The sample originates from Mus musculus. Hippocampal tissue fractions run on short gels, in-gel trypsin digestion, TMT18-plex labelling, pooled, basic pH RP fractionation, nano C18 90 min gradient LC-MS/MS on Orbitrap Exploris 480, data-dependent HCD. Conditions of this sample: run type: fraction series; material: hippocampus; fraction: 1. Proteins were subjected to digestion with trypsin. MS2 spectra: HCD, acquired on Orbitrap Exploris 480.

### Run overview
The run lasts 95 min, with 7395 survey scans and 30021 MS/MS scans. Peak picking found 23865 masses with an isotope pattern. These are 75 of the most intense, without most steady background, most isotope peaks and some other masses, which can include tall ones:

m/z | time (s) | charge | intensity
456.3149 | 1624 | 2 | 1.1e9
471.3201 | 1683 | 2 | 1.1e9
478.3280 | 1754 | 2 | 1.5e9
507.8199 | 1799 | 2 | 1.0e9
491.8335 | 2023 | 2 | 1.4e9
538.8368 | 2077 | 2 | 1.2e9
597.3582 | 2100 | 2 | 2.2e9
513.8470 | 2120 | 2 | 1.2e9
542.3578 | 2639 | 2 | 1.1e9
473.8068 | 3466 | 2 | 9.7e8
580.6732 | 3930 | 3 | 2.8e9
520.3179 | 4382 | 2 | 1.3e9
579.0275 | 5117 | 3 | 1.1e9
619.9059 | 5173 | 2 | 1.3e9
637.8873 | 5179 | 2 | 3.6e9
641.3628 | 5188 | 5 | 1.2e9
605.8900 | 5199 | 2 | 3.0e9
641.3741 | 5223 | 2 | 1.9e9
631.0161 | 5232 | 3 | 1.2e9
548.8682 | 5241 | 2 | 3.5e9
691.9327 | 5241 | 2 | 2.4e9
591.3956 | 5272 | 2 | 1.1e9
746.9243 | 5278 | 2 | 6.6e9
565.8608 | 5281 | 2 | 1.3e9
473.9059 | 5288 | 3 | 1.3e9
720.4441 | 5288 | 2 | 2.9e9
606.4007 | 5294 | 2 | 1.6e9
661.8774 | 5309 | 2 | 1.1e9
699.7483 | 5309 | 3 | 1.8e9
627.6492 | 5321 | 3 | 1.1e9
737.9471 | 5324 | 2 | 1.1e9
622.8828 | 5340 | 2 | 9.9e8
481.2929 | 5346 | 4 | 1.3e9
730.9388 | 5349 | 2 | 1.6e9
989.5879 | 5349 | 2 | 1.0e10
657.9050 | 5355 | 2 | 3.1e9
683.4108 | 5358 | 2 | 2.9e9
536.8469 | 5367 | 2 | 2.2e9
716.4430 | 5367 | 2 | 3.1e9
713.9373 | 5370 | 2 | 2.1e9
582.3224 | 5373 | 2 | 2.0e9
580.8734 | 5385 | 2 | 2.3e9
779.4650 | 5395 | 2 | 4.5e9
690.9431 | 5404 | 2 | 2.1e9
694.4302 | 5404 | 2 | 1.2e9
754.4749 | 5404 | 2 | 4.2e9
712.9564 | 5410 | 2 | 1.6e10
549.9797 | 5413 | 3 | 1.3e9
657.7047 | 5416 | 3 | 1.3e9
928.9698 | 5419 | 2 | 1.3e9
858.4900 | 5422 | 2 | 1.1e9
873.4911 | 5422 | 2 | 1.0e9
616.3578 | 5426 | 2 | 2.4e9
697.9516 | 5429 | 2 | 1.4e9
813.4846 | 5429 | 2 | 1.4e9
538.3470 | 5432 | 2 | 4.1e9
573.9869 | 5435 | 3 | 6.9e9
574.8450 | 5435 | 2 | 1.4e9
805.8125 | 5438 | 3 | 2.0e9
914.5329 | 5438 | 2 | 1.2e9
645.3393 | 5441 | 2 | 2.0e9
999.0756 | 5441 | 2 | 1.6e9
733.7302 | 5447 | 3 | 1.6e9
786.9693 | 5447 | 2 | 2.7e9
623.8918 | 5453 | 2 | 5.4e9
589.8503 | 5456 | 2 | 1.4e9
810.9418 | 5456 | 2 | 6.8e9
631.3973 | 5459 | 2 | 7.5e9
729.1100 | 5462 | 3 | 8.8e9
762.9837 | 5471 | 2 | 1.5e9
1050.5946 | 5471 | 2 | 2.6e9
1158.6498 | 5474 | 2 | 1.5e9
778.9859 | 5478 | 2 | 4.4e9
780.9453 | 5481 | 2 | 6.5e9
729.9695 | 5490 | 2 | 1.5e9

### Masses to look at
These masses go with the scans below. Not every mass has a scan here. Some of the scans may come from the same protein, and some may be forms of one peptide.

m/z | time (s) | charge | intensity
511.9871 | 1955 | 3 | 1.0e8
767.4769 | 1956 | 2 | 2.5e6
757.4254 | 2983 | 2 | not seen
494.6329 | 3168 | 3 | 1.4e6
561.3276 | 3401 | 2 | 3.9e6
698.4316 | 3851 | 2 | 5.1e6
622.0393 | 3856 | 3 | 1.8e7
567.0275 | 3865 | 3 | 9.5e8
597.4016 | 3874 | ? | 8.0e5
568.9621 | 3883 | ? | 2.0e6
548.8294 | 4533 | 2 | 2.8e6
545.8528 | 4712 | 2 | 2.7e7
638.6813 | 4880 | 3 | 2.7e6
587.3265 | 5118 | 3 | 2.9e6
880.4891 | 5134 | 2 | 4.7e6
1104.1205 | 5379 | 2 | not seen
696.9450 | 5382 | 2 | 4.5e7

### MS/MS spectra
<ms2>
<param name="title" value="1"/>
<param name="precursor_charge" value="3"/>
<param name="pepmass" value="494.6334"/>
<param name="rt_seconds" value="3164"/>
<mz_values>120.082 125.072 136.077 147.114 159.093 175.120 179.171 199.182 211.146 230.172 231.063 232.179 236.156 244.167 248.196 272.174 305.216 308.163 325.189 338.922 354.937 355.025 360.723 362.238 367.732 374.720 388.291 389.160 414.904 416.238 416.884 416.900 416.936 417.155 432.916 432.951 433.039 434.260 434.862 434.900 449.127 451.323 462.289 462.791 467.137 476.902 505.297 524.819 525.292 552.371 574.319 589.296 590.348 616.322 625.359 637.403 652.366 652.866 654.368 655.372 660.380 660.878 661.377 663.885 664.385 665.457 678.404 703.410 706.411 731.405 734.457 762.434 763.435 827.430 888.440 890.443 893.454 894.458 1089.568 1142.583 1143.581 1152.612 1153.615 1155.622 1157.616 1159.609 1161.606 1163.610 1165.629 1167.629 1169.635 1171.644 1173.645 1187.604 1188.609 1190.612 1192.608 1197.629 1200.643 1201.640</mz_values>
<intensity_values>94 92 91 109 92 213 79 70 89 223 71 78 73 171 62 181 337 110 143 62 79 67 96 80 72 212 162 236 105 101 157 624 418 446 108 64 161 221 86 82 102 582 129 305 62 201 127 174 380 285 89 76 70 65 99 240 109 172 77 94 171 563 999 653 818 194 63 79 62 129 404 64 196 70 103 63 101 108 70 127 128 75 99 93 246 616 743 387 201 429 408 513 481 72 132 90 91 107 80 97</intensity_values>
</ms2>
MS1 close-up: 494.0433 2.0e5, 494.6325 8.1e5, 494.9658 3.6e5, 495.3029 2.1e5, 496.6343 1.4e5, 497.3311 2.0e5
First choice: [TMTpro]-EASRPWK[TMTpro]
Match probability: 0.90
Matched peaks: {"y1": 451.32, "y2": 637.40, "y3": 734.46, "y3^2+": 367.73, "y6^2+": 524.82, "b1": 434.26, "b2": 505.30, "b4^2+": 374.72, "b3-H2O": 574.32, "b4-NH3": 731.41, "imm(W)": 159.09, "whole tag": 305.22}

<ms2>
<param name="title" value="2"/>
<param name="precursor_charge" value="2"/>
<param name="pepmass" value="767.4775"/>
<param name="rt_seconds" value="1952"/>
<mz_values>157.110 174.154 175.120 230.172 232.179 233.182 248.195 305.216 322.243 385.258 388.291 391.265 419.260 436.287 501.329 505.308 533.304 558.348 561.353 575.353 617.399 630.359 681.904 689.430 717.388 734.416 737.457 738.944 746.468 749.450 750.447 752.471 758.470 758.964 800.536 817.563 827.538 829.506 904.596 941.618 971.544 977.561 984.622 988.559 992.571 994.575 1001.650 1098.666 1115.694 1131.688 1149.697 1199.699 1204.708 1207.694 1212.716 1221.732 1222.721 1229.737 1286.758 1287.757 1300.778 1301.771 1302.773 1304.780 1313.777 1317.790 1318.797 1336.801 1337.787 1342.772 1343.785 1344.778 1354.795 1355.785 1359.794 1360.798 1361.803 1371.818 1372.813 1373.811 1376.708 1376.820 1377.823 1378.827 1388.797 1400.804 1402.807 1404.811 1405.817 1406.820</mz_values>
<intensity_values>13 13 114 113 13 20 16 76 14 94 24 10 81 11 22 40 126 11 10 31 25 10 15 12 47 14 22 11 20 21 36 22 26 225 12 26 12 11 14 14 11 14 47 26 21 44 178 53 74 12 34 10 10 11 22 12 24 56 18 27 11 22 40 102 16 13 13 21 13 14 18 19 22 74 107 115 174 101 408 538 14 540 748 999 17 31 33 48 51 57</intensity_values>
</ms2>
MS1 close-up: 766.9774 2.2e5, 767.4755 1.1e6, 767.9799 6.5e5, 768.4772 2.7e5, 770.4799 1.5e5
First choice: [TMTpro]-NNPSK[TMTpro]PLR
Match probability: 0.99
Matched peaks: {"y1": 175.12, "y3": 385.26, "y4": 817.56, "y5": 904.60, "y6": 1001.65, "y6^2+": 501.33, "y7": 1115.69, "y7^2+": 558.35, "b1": 419.26, "b2": 533.30, "b3": 630.36, "b4": 717.39, "b5": 1149.70, "b5^2+": 575.35, "y1-H2O": 157.11, "y4-NH3": 800.54, "y6-NH3": 984.62, "y7-NH3": 1098.67, "b5-H2O": 1131.69, "a1": 391.27, "a2": 505.31, "p-H2O^2+": 758.47, "p-NH3^2+": 758.96, "internal PSK[TMTpro]": 617.40, "internal PSK[TMTpro]PL": 827.54, "whole tag": 305.22}

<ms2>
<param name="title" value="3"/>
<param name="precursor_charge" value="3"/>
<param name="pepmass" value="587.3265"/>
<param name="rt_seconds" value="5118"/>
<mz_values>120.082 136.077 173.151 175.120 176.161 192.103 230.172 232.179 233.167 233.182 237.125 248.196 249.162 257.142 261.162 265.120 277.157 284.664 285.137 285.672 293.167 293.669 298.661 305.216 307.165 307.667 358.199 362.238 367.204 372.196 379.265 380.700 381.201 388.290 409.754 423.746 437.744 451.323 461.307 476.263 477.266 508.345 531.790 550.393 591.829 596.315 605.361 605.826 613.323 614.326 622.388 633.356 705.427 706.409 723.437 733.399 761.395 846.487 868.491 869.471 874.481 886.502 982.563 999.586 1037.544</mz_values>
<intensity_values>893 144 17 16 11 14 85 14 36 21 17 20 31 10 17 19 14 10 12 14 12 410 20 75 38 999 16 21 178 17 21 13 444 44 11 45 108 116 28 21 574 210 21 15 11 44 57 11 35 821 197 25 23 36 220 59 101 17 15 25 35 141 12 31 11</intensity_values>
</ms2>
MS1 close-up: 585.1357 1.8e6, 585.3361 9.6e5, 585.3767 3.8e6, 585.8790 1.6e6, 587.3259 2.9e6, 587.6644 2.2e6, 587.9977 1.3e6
First choice: [TMTpro]-GDHFLYTNGK[TMTpro]
Match probability: 0.90
Matched peaks: {"y1": 451.32, "y2": 508.35, "y3": 622.39, "y4": 723.44, "y5": 886.50, "y6": 999.59, "b1": 362.24, "b2": 477.27, "b3": 614.33, "b3^2+": 307.67, "b4": 761.40, "b4^2+": 381.20, "b5": 874.48, "b5^2+": 437.74, "b6": 1037.54, "y3-NH3": 605.36, "y4-H2O": 705.43, "y4-NH3": 706.41, "y5-H2O": 868.49, "y5-NH3": 869.47, "y6-NH3": 982.56, "y8-H2O^2+": 633.36, "b3-H2O": 596.32, "b3-H2O^2+": 298.66, "b4-H2O^2+": 372.20, "a4": 733.40, "a5": 846.49, "internal FL-CO": 233.17, "internal YT-CO": 237.13, "internal LY-CO": 249.16, "internal HF-CO": 257.14, "internal FL": 261.16, "internal YT": 265.12, "internal LY": 277.16, "internal HF": 285.14, "imm(F)": 120.08, "imm(Y)": 136.08, "whole tag": 305.22}

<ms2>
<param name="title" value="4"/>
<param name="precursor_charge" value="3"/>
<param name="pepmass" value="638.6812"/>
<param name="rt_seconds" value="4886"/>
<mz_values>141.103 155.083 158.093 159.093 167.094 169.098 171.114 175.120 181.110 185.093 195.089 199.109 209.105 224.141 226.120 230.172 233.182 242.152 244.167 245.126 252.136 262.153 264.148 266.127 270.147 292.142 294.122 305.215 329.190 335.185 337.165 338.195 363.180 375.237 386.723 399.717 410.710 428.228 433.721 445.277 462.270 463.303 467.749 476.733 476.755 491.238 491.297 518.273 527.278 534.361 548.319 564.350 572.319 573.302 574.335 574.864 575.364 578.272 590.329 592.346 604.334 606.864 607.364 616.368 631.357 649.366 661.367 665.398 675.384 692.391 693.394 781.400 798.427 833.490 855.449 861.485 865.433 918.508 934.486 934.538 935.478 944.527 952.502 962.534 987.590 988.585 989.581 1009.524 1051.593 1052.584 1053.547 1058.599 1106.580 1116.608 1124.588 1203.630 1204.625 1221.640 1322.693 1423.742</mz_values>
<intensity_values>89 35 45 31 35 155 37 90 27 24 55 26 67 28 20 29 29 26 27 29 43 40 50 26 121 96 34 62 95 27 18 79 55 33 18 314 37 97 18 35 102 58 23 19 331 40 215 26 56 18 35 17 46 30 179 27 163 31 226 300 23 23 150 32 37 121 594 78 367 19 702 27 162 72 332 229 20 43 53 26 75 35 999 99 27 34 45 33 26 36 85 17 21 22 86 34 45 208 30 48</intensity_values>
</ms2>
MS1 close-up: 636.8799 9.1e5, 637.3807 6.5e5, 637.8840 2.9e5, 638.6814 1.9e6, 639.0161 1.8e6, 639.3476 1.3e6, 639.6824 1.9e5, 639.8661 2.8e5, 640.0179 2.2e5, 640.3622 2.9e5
First choice: [TMTpro]-WTTPATPGHAQSLSR
Match probability: 0.99
Matched peaks: {"y1": 175.12, "y2": 262.15, "y3": 375.24, "y4": 462.27, "y5": 590.33, "y6": 661.37, "y7": 798.43, "y7^2+": 399.72, "y8": 855.45, "y8^2+": 428.23, "y9": 952.50, "y9^2+": 476.76, "y10": 1053.55, "y10^2+": 527.28, "y11": 1124.59, "y12": 1221.64, "y13": 1322.69, "y14": 1423.74, "b1": 491.30, "b2": 592.35, "b3": 693.39, "b5": 861.49, "b6": 962.53, "b8": 1116.61, "y1-NH3": 158.09, "y2-NH3": 245.13, "y5-H2O": 572.32, "y5-NH3": 573.30, "y7-NH3": 781.40, "y9-H2O": 934.49, "y9-NH3": 935.48, "y9-H2O^2+": 467.75, "y10-H2O^2+": 518.27, "y11-H2O": 1106.58, "y12-H2O": 1203.63, "y12-NH3": 1204.63, "b2-H2O": 574.34, "b3-H2O": 675.38, "b6-H2O": 944.53, "a1": 463.30, "a2": 564.35, "a3": 665.40, "a5": 833.49, "a6": 934.54, "internal PA-CO": 141.10, "internal PG": 155.08, "internal GH-CO": 167.09, "internal PA": 169.10, "internal TP-CO": 171.11, "internal HA-CO": 181.11, "internal GH": 195.09, "internal TP": 199.11, "internal HA": 209.11, "internal TPA-H2O": 252.14, "internal GHA": 266.13, "internal TPA": 270.15, "internal PGH": 292.14, "internal HAQ": 337.17, "internal PGHA": 363.18, "internal PGHAQ": 491.24, "internal PGHAQS": 578.27, "imm(W)": 159.09, "whole tag": 305.22}

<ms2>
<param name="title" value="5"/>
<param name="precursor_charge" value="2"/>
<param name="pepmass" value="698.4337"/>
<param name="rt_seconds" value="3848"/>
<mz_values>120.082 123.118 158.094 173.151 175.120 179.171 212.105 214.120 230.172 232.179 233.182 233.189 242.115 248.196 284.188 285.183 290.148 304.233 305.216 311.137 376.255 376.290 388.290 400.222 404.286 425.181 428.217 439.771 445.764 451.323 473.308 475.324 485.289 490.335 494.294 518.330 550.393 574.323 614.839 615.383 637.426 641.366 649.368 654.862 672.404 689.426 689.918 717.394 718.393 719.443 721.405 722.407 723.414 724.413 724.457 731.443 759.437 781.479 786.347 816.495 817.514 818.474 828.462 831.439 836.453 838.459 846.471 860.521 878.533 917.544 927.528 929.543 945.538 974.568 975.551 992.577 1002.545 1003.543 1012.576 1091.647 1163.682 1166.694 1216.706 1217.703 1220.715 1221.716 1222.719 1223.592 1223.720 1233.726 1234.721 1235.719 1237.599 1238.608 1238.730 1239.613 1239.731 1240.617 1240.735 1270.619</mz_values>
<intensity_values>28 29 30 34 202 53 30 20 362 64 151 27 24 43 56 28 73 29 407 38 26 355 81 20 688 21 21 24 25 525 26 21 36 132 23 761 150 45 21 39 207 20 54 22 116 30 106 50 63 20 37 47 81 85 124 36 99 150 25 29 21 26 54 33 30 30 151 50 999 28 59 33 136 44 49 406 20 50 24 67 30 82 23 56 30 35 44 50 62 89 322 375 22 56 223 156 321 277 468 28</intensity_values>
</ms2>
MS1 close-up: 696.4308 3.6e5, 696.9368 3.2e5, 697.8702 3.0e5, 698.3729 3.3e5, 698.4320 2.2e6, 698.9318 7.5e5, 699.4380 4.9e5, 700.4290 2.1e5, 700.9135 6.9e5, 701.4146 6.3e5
First choice: [TMTpro]-VNPGSSVK[TMTpro]
Match probability: 0.99
Matched peaks: {"y1": 451.32, "y2": 550.39, "y3": 637.43, "y4": 724.46, "y5": 781.48, "y6": 878.53, "y6^2+": 439.77, "y7": 992.58, "b1": 404.29, "b2": 518.33, "b3": 615.38, "b4": 672.40, "b5": 759.44, "b6": 846.47, "b7": 945.54, "y6-H2O": 860.52, "y7-H2O": 974.57, "y7-NH3": 975.55, "b6-H2O": 828.46, "b7-H2O": 927.53, "a1": 376.29, "a2": 490.34, "a5": 731.44, "a6": 818.47, "a7": 917.54, "p-H2O^2+": 689.43, "p-NH3^2+": 689.92, "internal NP": 212.11, "internal PGS": 242.12, "internal PGSSV": 428.22, "whole tag": 305.22}

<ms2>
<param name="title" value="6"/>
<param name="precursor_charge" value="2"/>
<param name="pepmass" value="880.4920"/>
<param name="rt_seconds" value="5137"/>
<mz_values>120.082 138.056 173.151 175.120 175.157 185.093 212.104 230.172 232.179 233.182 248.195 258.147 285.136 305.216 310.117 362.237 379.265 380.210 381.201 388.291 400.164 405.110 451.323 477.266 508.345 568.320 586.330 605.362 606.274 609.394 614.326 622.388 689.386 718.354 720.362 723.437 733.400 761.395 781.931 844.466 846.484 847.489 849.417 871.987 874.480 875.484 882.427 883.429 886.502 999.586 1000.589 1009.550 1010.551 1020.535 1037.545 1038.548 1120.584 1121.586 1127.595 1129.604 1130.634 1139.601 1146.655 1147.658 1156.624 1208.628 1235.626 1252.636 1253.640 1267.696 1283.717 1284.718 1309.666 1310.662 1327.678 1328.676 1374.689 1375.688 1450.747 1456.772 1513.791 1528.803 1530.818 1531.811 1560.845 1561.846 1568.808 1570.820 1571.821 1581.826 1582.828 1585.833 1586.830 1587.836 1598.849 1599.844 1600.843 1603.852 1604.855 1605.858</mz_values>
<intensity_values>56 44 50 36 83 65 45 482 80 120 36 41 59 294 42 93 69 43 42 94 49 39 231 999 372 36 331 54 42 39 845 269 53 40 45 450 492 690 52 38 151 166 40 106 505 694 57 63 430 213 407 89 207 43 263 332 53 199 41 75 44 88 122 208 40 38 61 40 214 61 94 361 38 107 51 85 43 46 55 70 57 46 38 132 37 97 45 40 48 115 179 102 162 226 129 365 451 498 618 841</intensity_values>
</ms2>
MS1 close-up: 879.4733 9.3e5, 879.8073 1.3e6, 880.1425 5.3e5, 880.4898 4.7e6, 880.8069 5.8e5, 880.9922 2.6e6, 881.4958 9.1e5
Same neutral mass as scan 3, at another charge and at about the same time. Recurring here: that scan's b5, b6, y1, y2, y3, y4, y5 and y6.
First choice: [TMTpro]-GDHFLYTNGK[TMTpro]
Match probability: 0.99
Matched peaks: {"y1": 451.32, "y2": 508.35, "y3": 622.39, "y4": 723.44, "y5": 886.50, "y6": 999.59, "y7": 1146.66, "y8": 1283.72, "b1": 362.24, "b2": 477.27, "b3": 614.33, "b4": 761.40, "b5": 874.48, "b6": 1037.55, "b8": 1252.64, "b9": 1309.67, "y3-NH3": 605.36, "b7-H2O": 1120.58, "a3": 586.33, "a4": 733.40, "a5": 846.48, "a6": 1009.55, "internal DHF": 400.16, "imm(F)": 120.08, "whole tag": 305.22, "b6 isotope": 1038.55}

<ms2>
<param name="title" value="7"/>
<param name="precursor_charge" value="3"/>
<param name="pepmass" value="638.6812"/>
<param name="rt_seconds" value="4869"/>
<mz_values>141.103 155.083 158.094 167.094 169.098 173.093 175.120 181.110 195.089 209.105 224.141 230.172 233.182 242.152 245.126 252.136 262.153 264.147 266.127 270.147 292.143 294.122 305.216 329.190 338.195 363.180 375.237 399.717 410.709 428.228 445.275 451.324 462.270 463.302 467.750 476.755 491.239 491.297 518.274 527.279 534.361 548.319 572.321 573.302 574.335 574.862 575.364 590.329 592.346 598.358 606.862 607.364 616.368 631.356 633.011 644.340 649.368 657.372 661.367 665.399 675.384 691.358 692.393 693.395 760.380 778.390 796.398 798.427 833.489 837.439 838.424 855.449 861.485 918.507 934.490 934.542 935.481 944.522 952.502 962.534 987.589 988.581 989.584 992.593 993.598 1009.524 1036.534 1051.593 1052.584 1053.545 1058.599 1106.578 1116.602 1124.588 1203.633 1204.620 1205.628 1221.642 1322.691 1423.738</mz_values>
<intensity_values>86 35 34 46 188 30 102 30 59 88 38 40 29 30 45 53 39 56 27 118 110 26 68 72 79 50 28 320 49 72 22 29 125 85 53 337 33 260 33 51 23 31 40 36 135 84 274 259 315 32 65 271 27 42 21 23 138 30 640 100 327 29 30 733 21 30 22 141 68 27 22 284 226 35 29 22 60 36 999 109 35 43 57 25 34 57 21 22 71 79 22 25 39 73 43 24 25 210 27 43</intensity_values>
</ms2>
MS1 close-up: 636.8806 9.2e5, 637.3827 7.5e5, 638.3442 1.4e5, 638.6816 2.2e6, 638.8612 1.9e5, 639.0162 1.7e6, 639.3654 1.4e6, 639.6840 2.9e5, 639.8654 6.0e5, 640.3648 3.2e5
Same precursor as scan 4 and at about the same time. The peaks in common include that scan's y9, y9^2+, y10, y10^2+, y11, y12, y13 and y14.
First choice: [TMTpro]-WTTPATPGHAQSLSR
Match probability: 0.99
Matched peaks: {"y1": 175.12, "y2": 262.15, "y3": 375.24, "y4": 462.27, "y5": 590.33, "y6": 661.37, "y7": 798.43, "y7^2+": 399.72, "y8": 855.45, "y8^2+": 428.23, "y9": 952.50, "y9^2+": 476.76, "y10": 1053.55, "y10^2+": 527.28, "y11": 1124.59, "y12": 1221.64, "y13": 1322.69, "y14": 1423.74, "b1": 491.30, "b2": 592.35, "b3": 693.40, "b5": 861.49, "b6": 962.53, "b8": 1116.60, "y1-NH3": 158.09, "y2-NH3": 245.13, "y5-H2O": 572.32, "y5-NH3": 573.30, "y6-NH3": 644.34, "y8-H2O": 837.44, "y8-NH3": 838.42, "y9-H2O": 934.49, "y9-NH3": 935.48, "y9-H2O^2+": 467.75, "y10-H2O^2+": 518.27, "y11-H2O": 1106.58, "y12-H2O": 1203.63, "y12-NH3": 1204.62, "b2-H2O": 574.34, "b3-H2O": 675.38, "b6-H2O": 944.52, "a1": 463.30, "a3": 665.40, "a5": 833.49, "a6": 934.54, "p-NH3^3+": 633.01, "internal PA-CO": 141.10, "internal PG": 155.08, "internal GH-CO": 167.09, "internal PA": 169.10, "internal AT": 173.09, "internal HA-CO": 181.11, "internal GH": 195.09, "internal HA": 209.11, "internal TPA-H2O": 252.14, "internal GHA": 266.13, "internal TPA": 270.15, "internal PGH": 292.14, "internal PGHA": 363.18, "internal PGHAQ": 491.24, "whole tag": 305.22, "y12-NH3 isotope": 1205.63}

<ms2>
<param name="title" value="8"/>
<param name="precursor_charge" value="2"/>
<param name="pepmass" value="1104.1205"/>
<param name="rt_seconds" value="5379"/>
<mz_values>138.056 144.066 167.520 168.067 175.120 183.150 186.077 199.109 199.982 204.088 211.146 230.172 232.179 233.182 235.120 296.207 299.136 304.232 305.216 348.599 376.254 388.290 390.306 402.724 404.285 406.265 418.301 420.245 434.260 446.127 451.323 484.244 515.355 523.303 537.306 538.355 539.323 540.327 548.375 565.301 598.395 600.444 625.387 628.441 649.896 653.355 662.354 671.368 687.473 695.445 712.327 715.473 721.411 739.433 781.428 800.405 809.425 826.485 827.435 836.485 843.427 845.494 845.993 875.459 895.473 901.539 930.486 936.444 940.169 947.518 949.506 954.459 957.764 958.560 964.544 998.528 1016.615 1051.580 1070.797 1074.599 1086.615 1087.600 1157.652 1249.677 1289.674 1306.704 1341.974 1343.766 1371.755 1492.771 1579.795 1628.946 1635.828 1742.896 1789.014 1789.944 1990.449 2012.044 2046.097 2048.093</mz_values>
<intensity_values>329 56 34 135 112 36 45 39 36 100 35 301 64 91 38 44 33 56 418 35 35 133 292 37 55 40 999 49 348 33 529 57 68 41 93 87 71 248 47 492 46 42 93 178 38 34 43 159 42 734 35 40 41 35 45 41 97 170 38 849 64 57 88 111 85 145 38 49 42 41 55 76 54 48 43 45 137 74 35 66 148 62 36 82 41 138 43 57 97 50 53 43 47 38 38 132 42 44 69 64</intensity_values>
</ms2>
First choice: [TMTpro]-LPISGEGPTSQPNSSK[TMTpro]
Match probability: 0.99
Matched peaks: {"y1": 451.32, "y2": 538.36, "y3": 625.39, "y4": 739.43, "y5": 836.49, "y6": 964.54, "y7": 1051.58, "y9": 1249.68, "y10": 1306.70, "y12": 1492.77, "y13": 1579.80, "y15": 1789.94, "y15^2+": 895.47, "b1": 418.30, "b2": 515.36, "b3": 628.44, "b4": 715.47, "b6": 901.54, "b7": 958.56, "b11": 1371.76, "y6-NH3": 947.52, "y10-NH3": 1289.67, "a1": 390.31, "a3": 600.44, "a4": 687.47, "a11": 1343.77, "internal PNS": 299.14, "internal PISGE": 484.24, "whole tag": 305.22}

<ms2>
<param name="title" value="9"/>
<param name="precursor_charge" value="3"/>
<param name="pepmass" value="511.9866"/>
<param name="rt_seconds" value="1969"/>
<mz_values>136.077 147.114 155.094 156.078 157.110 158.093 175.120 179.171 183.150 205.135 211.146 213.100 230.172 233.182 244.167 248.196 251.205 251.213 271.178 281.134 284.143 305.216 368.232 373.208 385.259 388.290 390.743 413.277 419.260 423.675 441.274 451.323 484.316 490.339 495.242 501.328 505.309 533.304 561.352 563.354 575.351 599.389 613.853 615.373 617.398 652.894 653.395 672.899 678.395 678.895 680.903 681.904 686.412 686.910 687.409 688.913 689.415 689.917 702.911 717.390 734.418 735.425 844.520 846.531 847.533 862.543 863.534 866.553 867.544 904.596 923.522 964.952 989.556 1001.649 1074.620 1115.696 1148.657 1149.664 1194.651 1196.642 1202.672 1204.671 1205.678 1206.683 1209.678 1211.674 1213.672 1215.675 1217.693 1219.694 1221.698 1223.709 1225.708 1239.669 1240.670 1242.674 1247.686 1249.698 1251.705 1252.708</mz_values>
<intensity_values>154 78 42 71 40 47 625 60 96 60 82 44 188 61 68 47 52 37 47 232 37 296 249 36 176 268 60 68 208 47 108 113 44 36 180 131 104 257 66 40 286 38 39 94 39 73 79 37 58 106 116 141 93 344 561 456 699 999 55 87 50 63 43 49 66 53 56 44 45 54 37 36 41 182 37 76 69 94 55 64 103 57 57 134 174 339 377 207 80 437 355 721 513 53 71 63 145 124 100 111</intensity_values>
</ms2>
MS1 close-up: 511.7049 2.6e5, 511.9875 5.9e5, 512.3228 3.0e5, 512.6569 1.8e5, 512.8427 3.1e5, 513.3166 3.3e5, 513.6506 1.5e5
The same neutral mass as scan 2, in a different charge state and at about the same time. The peaks in common include that scan's b4, b5^2+, y1, y3, y5, y6, y6^2+ and y7.
First choice: [TMTpro]-NNPSK[TMTpro]PLR
Match probability: 0.99
Matched peaks: {"y1": 175.12, "y3": 385.26, "y5": 904.60, "y6": 1001.65, "y6^2+": 501.33, "y7": 1115.70, "b1": 419.26, "b2": 533.30, "b4": 717.39, "b5^2+": 575.35, "y1-H2O": 157.11, "y1-NH3": 158.09, "y2-NH3": 271.18, "y3-NH3": 368.23, "a2": 505.31, "whole tag": 305.22}

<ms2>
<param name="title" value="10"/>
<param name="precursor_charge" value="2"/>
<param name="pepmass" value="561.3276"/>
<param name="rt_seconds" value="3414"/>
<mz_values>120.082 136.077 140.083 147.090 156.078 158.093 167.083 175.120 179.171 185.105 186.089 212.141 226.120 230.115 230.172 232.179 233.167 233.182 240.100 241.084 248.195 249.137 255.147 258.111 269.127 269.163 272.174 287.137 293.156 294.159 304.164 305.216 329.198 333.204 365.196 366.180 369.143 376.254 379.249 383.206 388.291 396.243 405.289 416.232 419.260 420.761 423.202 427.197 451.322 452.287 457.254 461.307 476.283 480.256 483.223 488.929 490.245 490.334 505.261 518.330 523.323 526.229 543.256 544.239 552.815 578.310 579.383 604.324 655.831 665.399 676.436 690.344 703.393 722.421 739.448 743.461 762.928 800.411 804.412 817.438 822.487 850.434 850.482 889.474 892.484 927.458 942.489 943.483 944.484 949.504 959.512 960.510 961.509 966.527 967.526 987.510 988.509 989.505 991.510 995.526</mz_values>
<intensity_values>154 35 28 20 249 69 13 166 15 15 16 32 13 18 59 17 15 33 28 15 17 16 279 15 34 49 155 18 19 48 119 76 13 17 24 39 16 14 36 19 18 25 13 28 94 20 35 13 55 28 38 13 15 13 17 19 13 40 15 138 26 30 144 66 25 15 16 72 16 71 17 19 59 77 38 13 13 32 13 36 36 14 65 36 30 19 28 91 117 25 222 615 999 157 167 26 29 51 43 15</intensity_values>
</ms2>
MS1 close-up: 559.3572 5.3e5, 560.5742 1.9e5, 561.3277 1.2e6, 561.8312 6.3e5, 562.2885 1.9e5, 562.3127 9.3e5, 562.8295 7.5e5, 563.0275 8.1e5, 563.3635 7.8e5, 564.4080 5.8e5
First choice: [TMTpro]-NVFGQPR
Match probability: 0.99
Matched peaks: {"y1": 175.12, "y2": 272.17, "y4": 457.25, "y5": 604.32, "y6": 703.39, "b1": 419.26, "b2": 518.33, "b3": 665.40, "b4": 722.42, "b5": 850.48, "y1-NH3": 158.09, "y2-NH3": 255.15, "y3-NH3": 383.21, "a2": 490.33, "a5": 822.49, "p-NH3^2+": 552.82, "imm(F)": 120.08, "whole tag": 305.22}

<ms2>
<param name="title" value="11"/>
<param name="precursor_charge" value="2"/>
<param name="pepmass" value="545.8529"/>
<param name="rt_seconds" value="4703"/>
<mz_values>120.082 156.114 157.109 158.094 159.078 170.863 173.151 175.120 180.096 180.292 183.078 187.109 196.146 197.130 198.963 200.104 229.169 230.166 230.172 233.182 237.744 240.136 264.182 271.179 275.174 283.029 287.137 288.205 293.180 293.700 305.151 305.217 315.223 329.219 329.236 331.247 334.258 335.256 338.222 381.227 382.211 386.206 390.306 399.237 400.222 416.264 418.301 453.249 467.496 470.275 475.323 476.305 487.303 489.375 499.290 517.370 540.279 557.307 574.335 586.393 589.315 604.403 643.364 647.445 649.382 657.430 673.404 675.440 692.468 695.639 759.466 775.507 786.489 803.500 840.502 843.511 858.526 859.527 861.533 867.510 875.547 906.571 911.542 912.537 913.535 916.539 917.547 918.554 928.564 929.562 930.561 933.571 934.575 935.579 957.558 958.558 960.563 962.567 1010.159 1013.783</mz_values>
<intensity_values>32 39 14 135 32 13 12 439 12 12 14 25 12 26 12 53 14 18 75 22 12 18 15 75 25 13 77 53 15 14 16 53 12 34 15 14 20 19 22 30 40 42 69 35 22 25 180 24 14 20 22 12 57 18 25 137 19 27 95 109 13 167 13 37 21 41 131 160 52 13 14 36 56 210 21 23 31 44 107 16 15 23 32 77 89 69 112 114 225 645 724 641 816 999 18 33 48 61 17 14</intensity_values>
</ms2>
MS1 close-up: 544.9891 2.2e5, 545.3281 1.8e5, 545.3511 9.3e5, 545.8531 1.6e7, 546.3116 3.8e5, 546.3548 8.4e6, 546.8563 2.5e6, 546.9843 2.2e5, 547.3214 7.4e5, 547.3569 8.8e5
First choice: [TMTpro]-LVSAQIR
Match probability: 0.99
Matched peaks: {"y1": 175.12, "y2": 288.21, "y3": 416.26, "y4": 487.30, "y5": 574.34, "y6": 673.40, "b1": 418.30, "b2": 517.37, "b3": 604.40, "b4": 675.44, "b5": 803.50, "y1-H2O": 157.11, "y1-NH3": 158.09, "y2-NH3": 271.18, "y3-NH3": 399.24, "y4-NH3": 470.28, "y5-NH3": 557.31, "b3-H2O": 586.39, "b4-H2O": 657.43, "a1": 390.31, "a2": 489.38, "a4": 647.45, "a5": 775.51, "internal SAQ": 287.14, "internal VSAQ": 386.21, "internal SAQI": 400.22, "whole tag": 305.22}

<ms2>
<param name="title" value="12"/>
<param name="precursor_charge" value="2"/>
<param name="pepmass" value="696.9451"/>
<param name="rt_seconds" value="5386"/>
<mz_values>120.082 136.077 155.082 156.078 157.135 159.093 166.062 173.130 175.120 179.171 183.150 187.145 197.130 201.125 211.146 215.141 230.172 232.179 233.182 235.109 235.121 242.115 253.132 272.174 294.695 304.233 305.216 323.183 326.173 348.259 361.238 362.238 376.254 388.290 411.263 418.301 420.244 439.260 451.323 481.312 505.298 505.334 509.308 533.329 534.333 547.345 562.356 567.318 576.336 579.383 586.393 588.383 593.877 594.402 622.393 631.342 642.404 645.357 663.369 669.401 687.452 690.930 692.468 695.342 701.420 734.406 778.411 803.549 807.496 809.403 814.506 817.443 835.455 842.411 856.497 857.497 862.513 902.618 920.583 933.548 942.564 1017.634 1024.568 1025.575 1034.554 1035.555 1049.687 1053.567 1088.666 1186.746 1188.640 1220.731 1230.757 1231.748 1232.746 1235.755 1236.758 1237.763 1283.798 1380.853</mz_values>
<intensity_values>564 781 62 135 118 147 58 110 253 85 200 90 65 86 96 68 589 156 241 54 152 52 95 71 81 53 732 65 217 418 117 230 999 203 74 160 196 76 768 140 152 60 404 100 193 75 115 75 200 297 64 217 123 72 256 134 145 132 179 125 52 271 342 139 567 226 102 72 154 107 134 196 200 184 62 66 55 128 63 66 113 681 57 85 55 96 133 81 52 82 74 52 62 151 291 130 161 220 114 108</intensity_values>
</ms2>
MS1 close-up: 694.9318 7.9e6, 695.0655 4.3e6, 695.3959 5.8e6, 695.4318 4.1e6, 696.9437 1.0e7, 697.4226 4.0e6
First choice: [TMTpro]-APLDIQK[TMTpro]
Match probability: 0.99
Matched peaks: {"y1": 451.32, "y2": 579.38, "y3": 692.47, "y4": 807.50, "y5": 920.58, "y6": 1017.63, "b1": 376.25, "b3": 586.39, "b4": 701.42, "b5": 814.51, "b6": 942.56, "y2-NH3": 562.36, "a1": 348.26, "internal PLD": 326.17, "internal PLDI": 439.26, "internal PLDIQ": 567.32, "whole tag": 305.22}

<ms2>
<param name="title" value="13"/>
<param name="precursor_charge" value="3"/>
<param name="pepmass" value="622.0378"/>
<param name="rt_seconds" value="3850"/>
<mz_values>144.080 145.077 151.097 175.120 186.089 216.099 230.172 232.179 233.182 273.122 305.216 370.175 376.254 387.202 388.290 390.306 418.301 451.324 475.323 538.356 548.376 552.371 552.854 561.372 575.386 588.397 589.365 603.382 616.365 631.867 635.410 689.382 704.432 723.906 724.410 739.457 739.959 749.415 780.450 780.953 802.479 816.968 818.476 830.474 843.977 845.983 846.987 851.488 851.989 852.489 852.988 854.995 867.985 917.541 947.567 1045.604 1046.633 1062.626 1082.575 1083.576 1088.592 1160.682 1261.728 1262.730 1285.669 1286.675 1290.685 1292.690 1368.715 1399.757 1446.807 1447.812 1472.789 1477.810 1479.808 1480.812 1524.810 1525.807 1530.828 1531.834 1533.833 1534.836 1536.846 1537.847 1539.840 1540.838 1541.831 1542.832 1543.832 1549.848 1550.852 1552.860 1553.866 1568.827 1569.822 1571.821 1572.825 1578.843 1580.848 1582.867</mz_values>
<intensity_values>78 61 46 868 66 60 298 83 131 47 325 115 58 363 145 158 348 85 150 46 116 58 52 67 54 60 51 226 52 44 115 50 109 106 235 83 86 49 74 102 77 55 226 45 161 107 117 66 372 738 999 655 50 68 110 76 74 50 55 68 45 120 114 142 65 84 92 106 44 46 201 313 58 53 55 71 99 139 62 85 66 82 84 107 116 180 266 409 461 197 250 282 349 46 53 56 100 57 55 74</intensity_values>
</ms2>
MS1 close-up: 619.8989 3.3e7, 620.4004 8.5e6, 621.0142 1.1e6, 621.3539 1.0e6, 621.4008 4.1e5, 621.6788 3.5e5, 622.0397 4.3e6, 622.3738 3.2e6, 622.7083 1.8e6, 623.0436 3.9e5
First choice: [TMTpro]-IGQTNVQK[TMTpro]PDR
Match probability: 0.99
Matched peaks: {"y1": 175.12, "y3": 387.20, "y5": 947.57, "y6": 1046.63, "y7": 1160.68, "y8": 1261.73, "y10": 1446.81, "y10^2+": 723.91, "b1": 418.30, "b2": 475.32, "b3": 603.38, "b4": 704.43, "b5": 818.48, "b6": 917.54, "b7": 1045.60, "b8^2+": 739.46, "y2-NH3": 273.12, "y3-NH3": 370.18, "y4-NH3": 802.48, "a1": 390.31, "a3": 575.39, "p-NH3^3+": 616.37, "whole tag": 305.22, "b8^2+ isotope": 739.96, "y8 isotope": 1262.73, "y10 isotope": 1447.81}

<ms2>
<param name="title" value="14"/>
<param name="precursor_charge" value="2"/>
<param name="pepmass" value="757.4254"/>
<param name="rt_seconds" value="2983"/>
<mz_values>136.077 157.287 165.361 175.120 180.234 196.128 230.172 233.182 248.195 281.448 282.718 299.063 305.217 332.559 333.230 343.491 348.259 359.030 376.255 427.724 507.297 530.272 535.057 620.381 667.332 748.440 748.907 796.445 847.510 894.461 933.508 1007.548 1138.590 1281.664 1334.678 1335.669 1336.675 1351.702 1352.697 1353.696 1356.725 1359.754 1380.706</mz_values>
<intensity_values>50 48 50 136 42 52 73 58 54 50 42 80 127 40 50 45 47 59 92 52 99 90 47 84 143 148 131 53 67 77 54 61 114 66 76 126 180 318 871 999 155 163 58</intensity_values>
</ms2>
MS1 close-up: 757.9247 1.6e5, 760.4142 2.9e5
First choice: [TMTpro]-AMLQVHGGSGPR
Match probability: 0.90
Matched peaks: {"y1": 175.12, "y6": 530.27, "y7": 667.33, "y9": 894.46, "y10": 1007.55, "y11": 1138.59, "b1": 376.26, "b2": 507.30, "b3": 620.38, "b4": 748.44, "b5": 847.51, "a1": 348.26, "p-NH3^2+": 748.91, "whole tag": 305.22}

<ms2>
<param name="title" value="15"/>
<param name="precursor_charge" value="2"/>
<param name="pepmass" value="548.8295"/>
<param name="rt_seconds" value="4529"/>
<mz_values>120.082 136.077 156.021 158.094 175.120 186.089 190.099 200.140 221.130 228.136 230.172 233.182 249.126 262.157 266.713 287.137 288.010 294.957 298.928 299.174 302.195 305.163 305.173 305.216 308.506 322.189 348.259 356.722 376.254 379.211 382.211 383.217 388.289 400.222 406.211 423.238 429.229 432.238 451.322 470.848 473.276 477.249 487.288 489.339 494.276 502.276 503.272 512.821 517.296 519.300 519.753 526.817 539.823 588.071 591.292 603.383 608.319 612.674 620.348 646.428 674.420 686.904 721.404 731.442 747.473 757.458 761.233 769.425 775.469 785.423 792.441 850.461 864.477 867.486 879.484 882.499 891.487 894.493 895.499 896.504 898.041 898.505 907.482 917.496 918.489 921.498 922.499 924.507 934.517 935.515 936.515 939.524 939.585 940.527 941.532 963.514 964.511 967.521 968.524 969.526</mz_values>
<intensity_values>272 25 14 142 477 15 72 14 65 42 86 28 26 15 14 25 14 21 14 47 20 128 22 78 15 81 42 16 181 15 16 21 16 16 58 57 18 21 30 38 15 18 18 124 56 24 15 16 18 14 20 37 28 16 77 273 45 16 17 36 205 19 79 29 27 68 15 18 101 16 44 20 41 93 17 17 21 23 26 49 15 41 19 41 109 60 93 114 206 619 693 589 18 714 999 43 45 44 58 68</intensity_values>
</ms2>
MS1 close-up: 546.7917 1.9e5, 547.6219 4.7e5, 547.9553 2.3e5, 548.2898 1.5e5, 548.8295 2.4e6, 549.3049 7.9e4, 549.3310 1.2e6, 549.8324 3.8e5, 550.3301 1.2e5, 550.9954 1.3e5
First choice: [TMTpro]-ALNATFR
Match probability: 0.99
Matched peaks: {"y1": 175.12, "y2": 322.19, "y3": 423.24, "y4": 494.28, "y5": 608.32, "y6": 721.40, "b1": 376.25, "b2": 489.34, "b3": 603.38, "b4": 674.42, "b5": 775.47, "y1-NH3": 158.09, "y2-NH3": 305.16, "y3-NH3": 406.21, "y4-NH3": 477.25, "y5-NH3": 591.29, "b5-H2O": 757.46, "a1": 348.26, "a4": 646.43, "a5": 747.47, "p-H2O^2+": 539.82, "internal NAT": 287.14, "internal LNA": 299.17, "internal LNAT": 400.22, "imm(F)": 120.08, "whole tag": 305.22}

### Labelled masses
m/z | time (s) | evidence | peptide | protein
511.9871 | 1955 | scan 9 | [TMTpro]-NNPSK[TMTpro]PLR | Wdr1
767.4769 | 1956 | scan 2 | [TMTpro]-NNPSK[TMTpro]PLR | Wdr1
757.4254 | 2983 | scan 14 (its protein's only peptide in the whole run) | [TMTpro]-AMLQVHGGSGPR | Hspg2 (rests on one peptide)
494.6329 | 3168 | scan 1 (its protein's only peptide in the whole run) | [TMTpro]-EASRPWK[TMTpro] | Dennd2a (rests on one peptide)
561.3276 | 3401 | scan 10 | [TMTpro]-NVFGQPR | Sipa1l3
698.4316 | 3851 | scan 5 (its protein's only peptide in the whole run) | [TMTpro]-VNPGSSVK[TMTpro] | Scn1a (rests on one peptide)
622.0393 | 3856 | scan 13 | [TMTpro]-IGQTNVQK[TMTpro]PDR | Osbpl6
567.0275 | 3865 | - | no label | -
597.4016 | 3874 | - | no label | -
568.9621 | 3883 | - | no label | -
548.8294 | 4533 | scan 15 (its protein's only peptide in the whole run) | [TMTpro]-ALNATFR | Snx4 (rests on one peptide)
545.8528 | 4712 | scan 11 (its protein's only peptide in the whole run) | [TMTpro]-LVSAQIR | Mthfd1 (rests on one peptide)
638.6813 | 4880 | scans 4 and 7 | [TMTpro]-WTTPATPGHAQSLSR | Sipa1l3
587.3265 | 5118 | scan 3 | [TMTpro]-GDHFLYTNGK[TMTpro] | Wdr1
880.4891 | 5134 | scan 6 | [TMTpro]-GDHFLYTNGK[TMTpro] | Wdr1
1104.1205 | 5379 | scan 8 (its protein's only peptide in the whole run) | [TMTpro]-LPISGEGPTSQPNSSK[TMTpro] | Cacna1d (rests on one peptide)
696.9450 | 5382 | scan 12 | [TMTpro]-APLDIQK[TMTpro] | Osbpl6

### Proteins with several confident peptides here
- Scans 2, 3, 6 and 9: 2 peptides of WD repeat-containing protein 1 (Wdr1, O88342). These scans cover residues 29-38 and 307-314 of its 606 residues.
- Scans 4, 7 and 10: 2 peptides of Signal-induced proliferation-associated 1-like protein 3 (Sipa1l3, G3X9J0). These scans cover residues 1092-1106 and 1479-1485 of its 1776 residues.
- Scans 12 and 13: 2 peptides of Oxysterol-binding protein-related protein 6 (Osbpl6, Q8BXR9). These scans cover residues 78-88 and 121-127 of its 959 residues.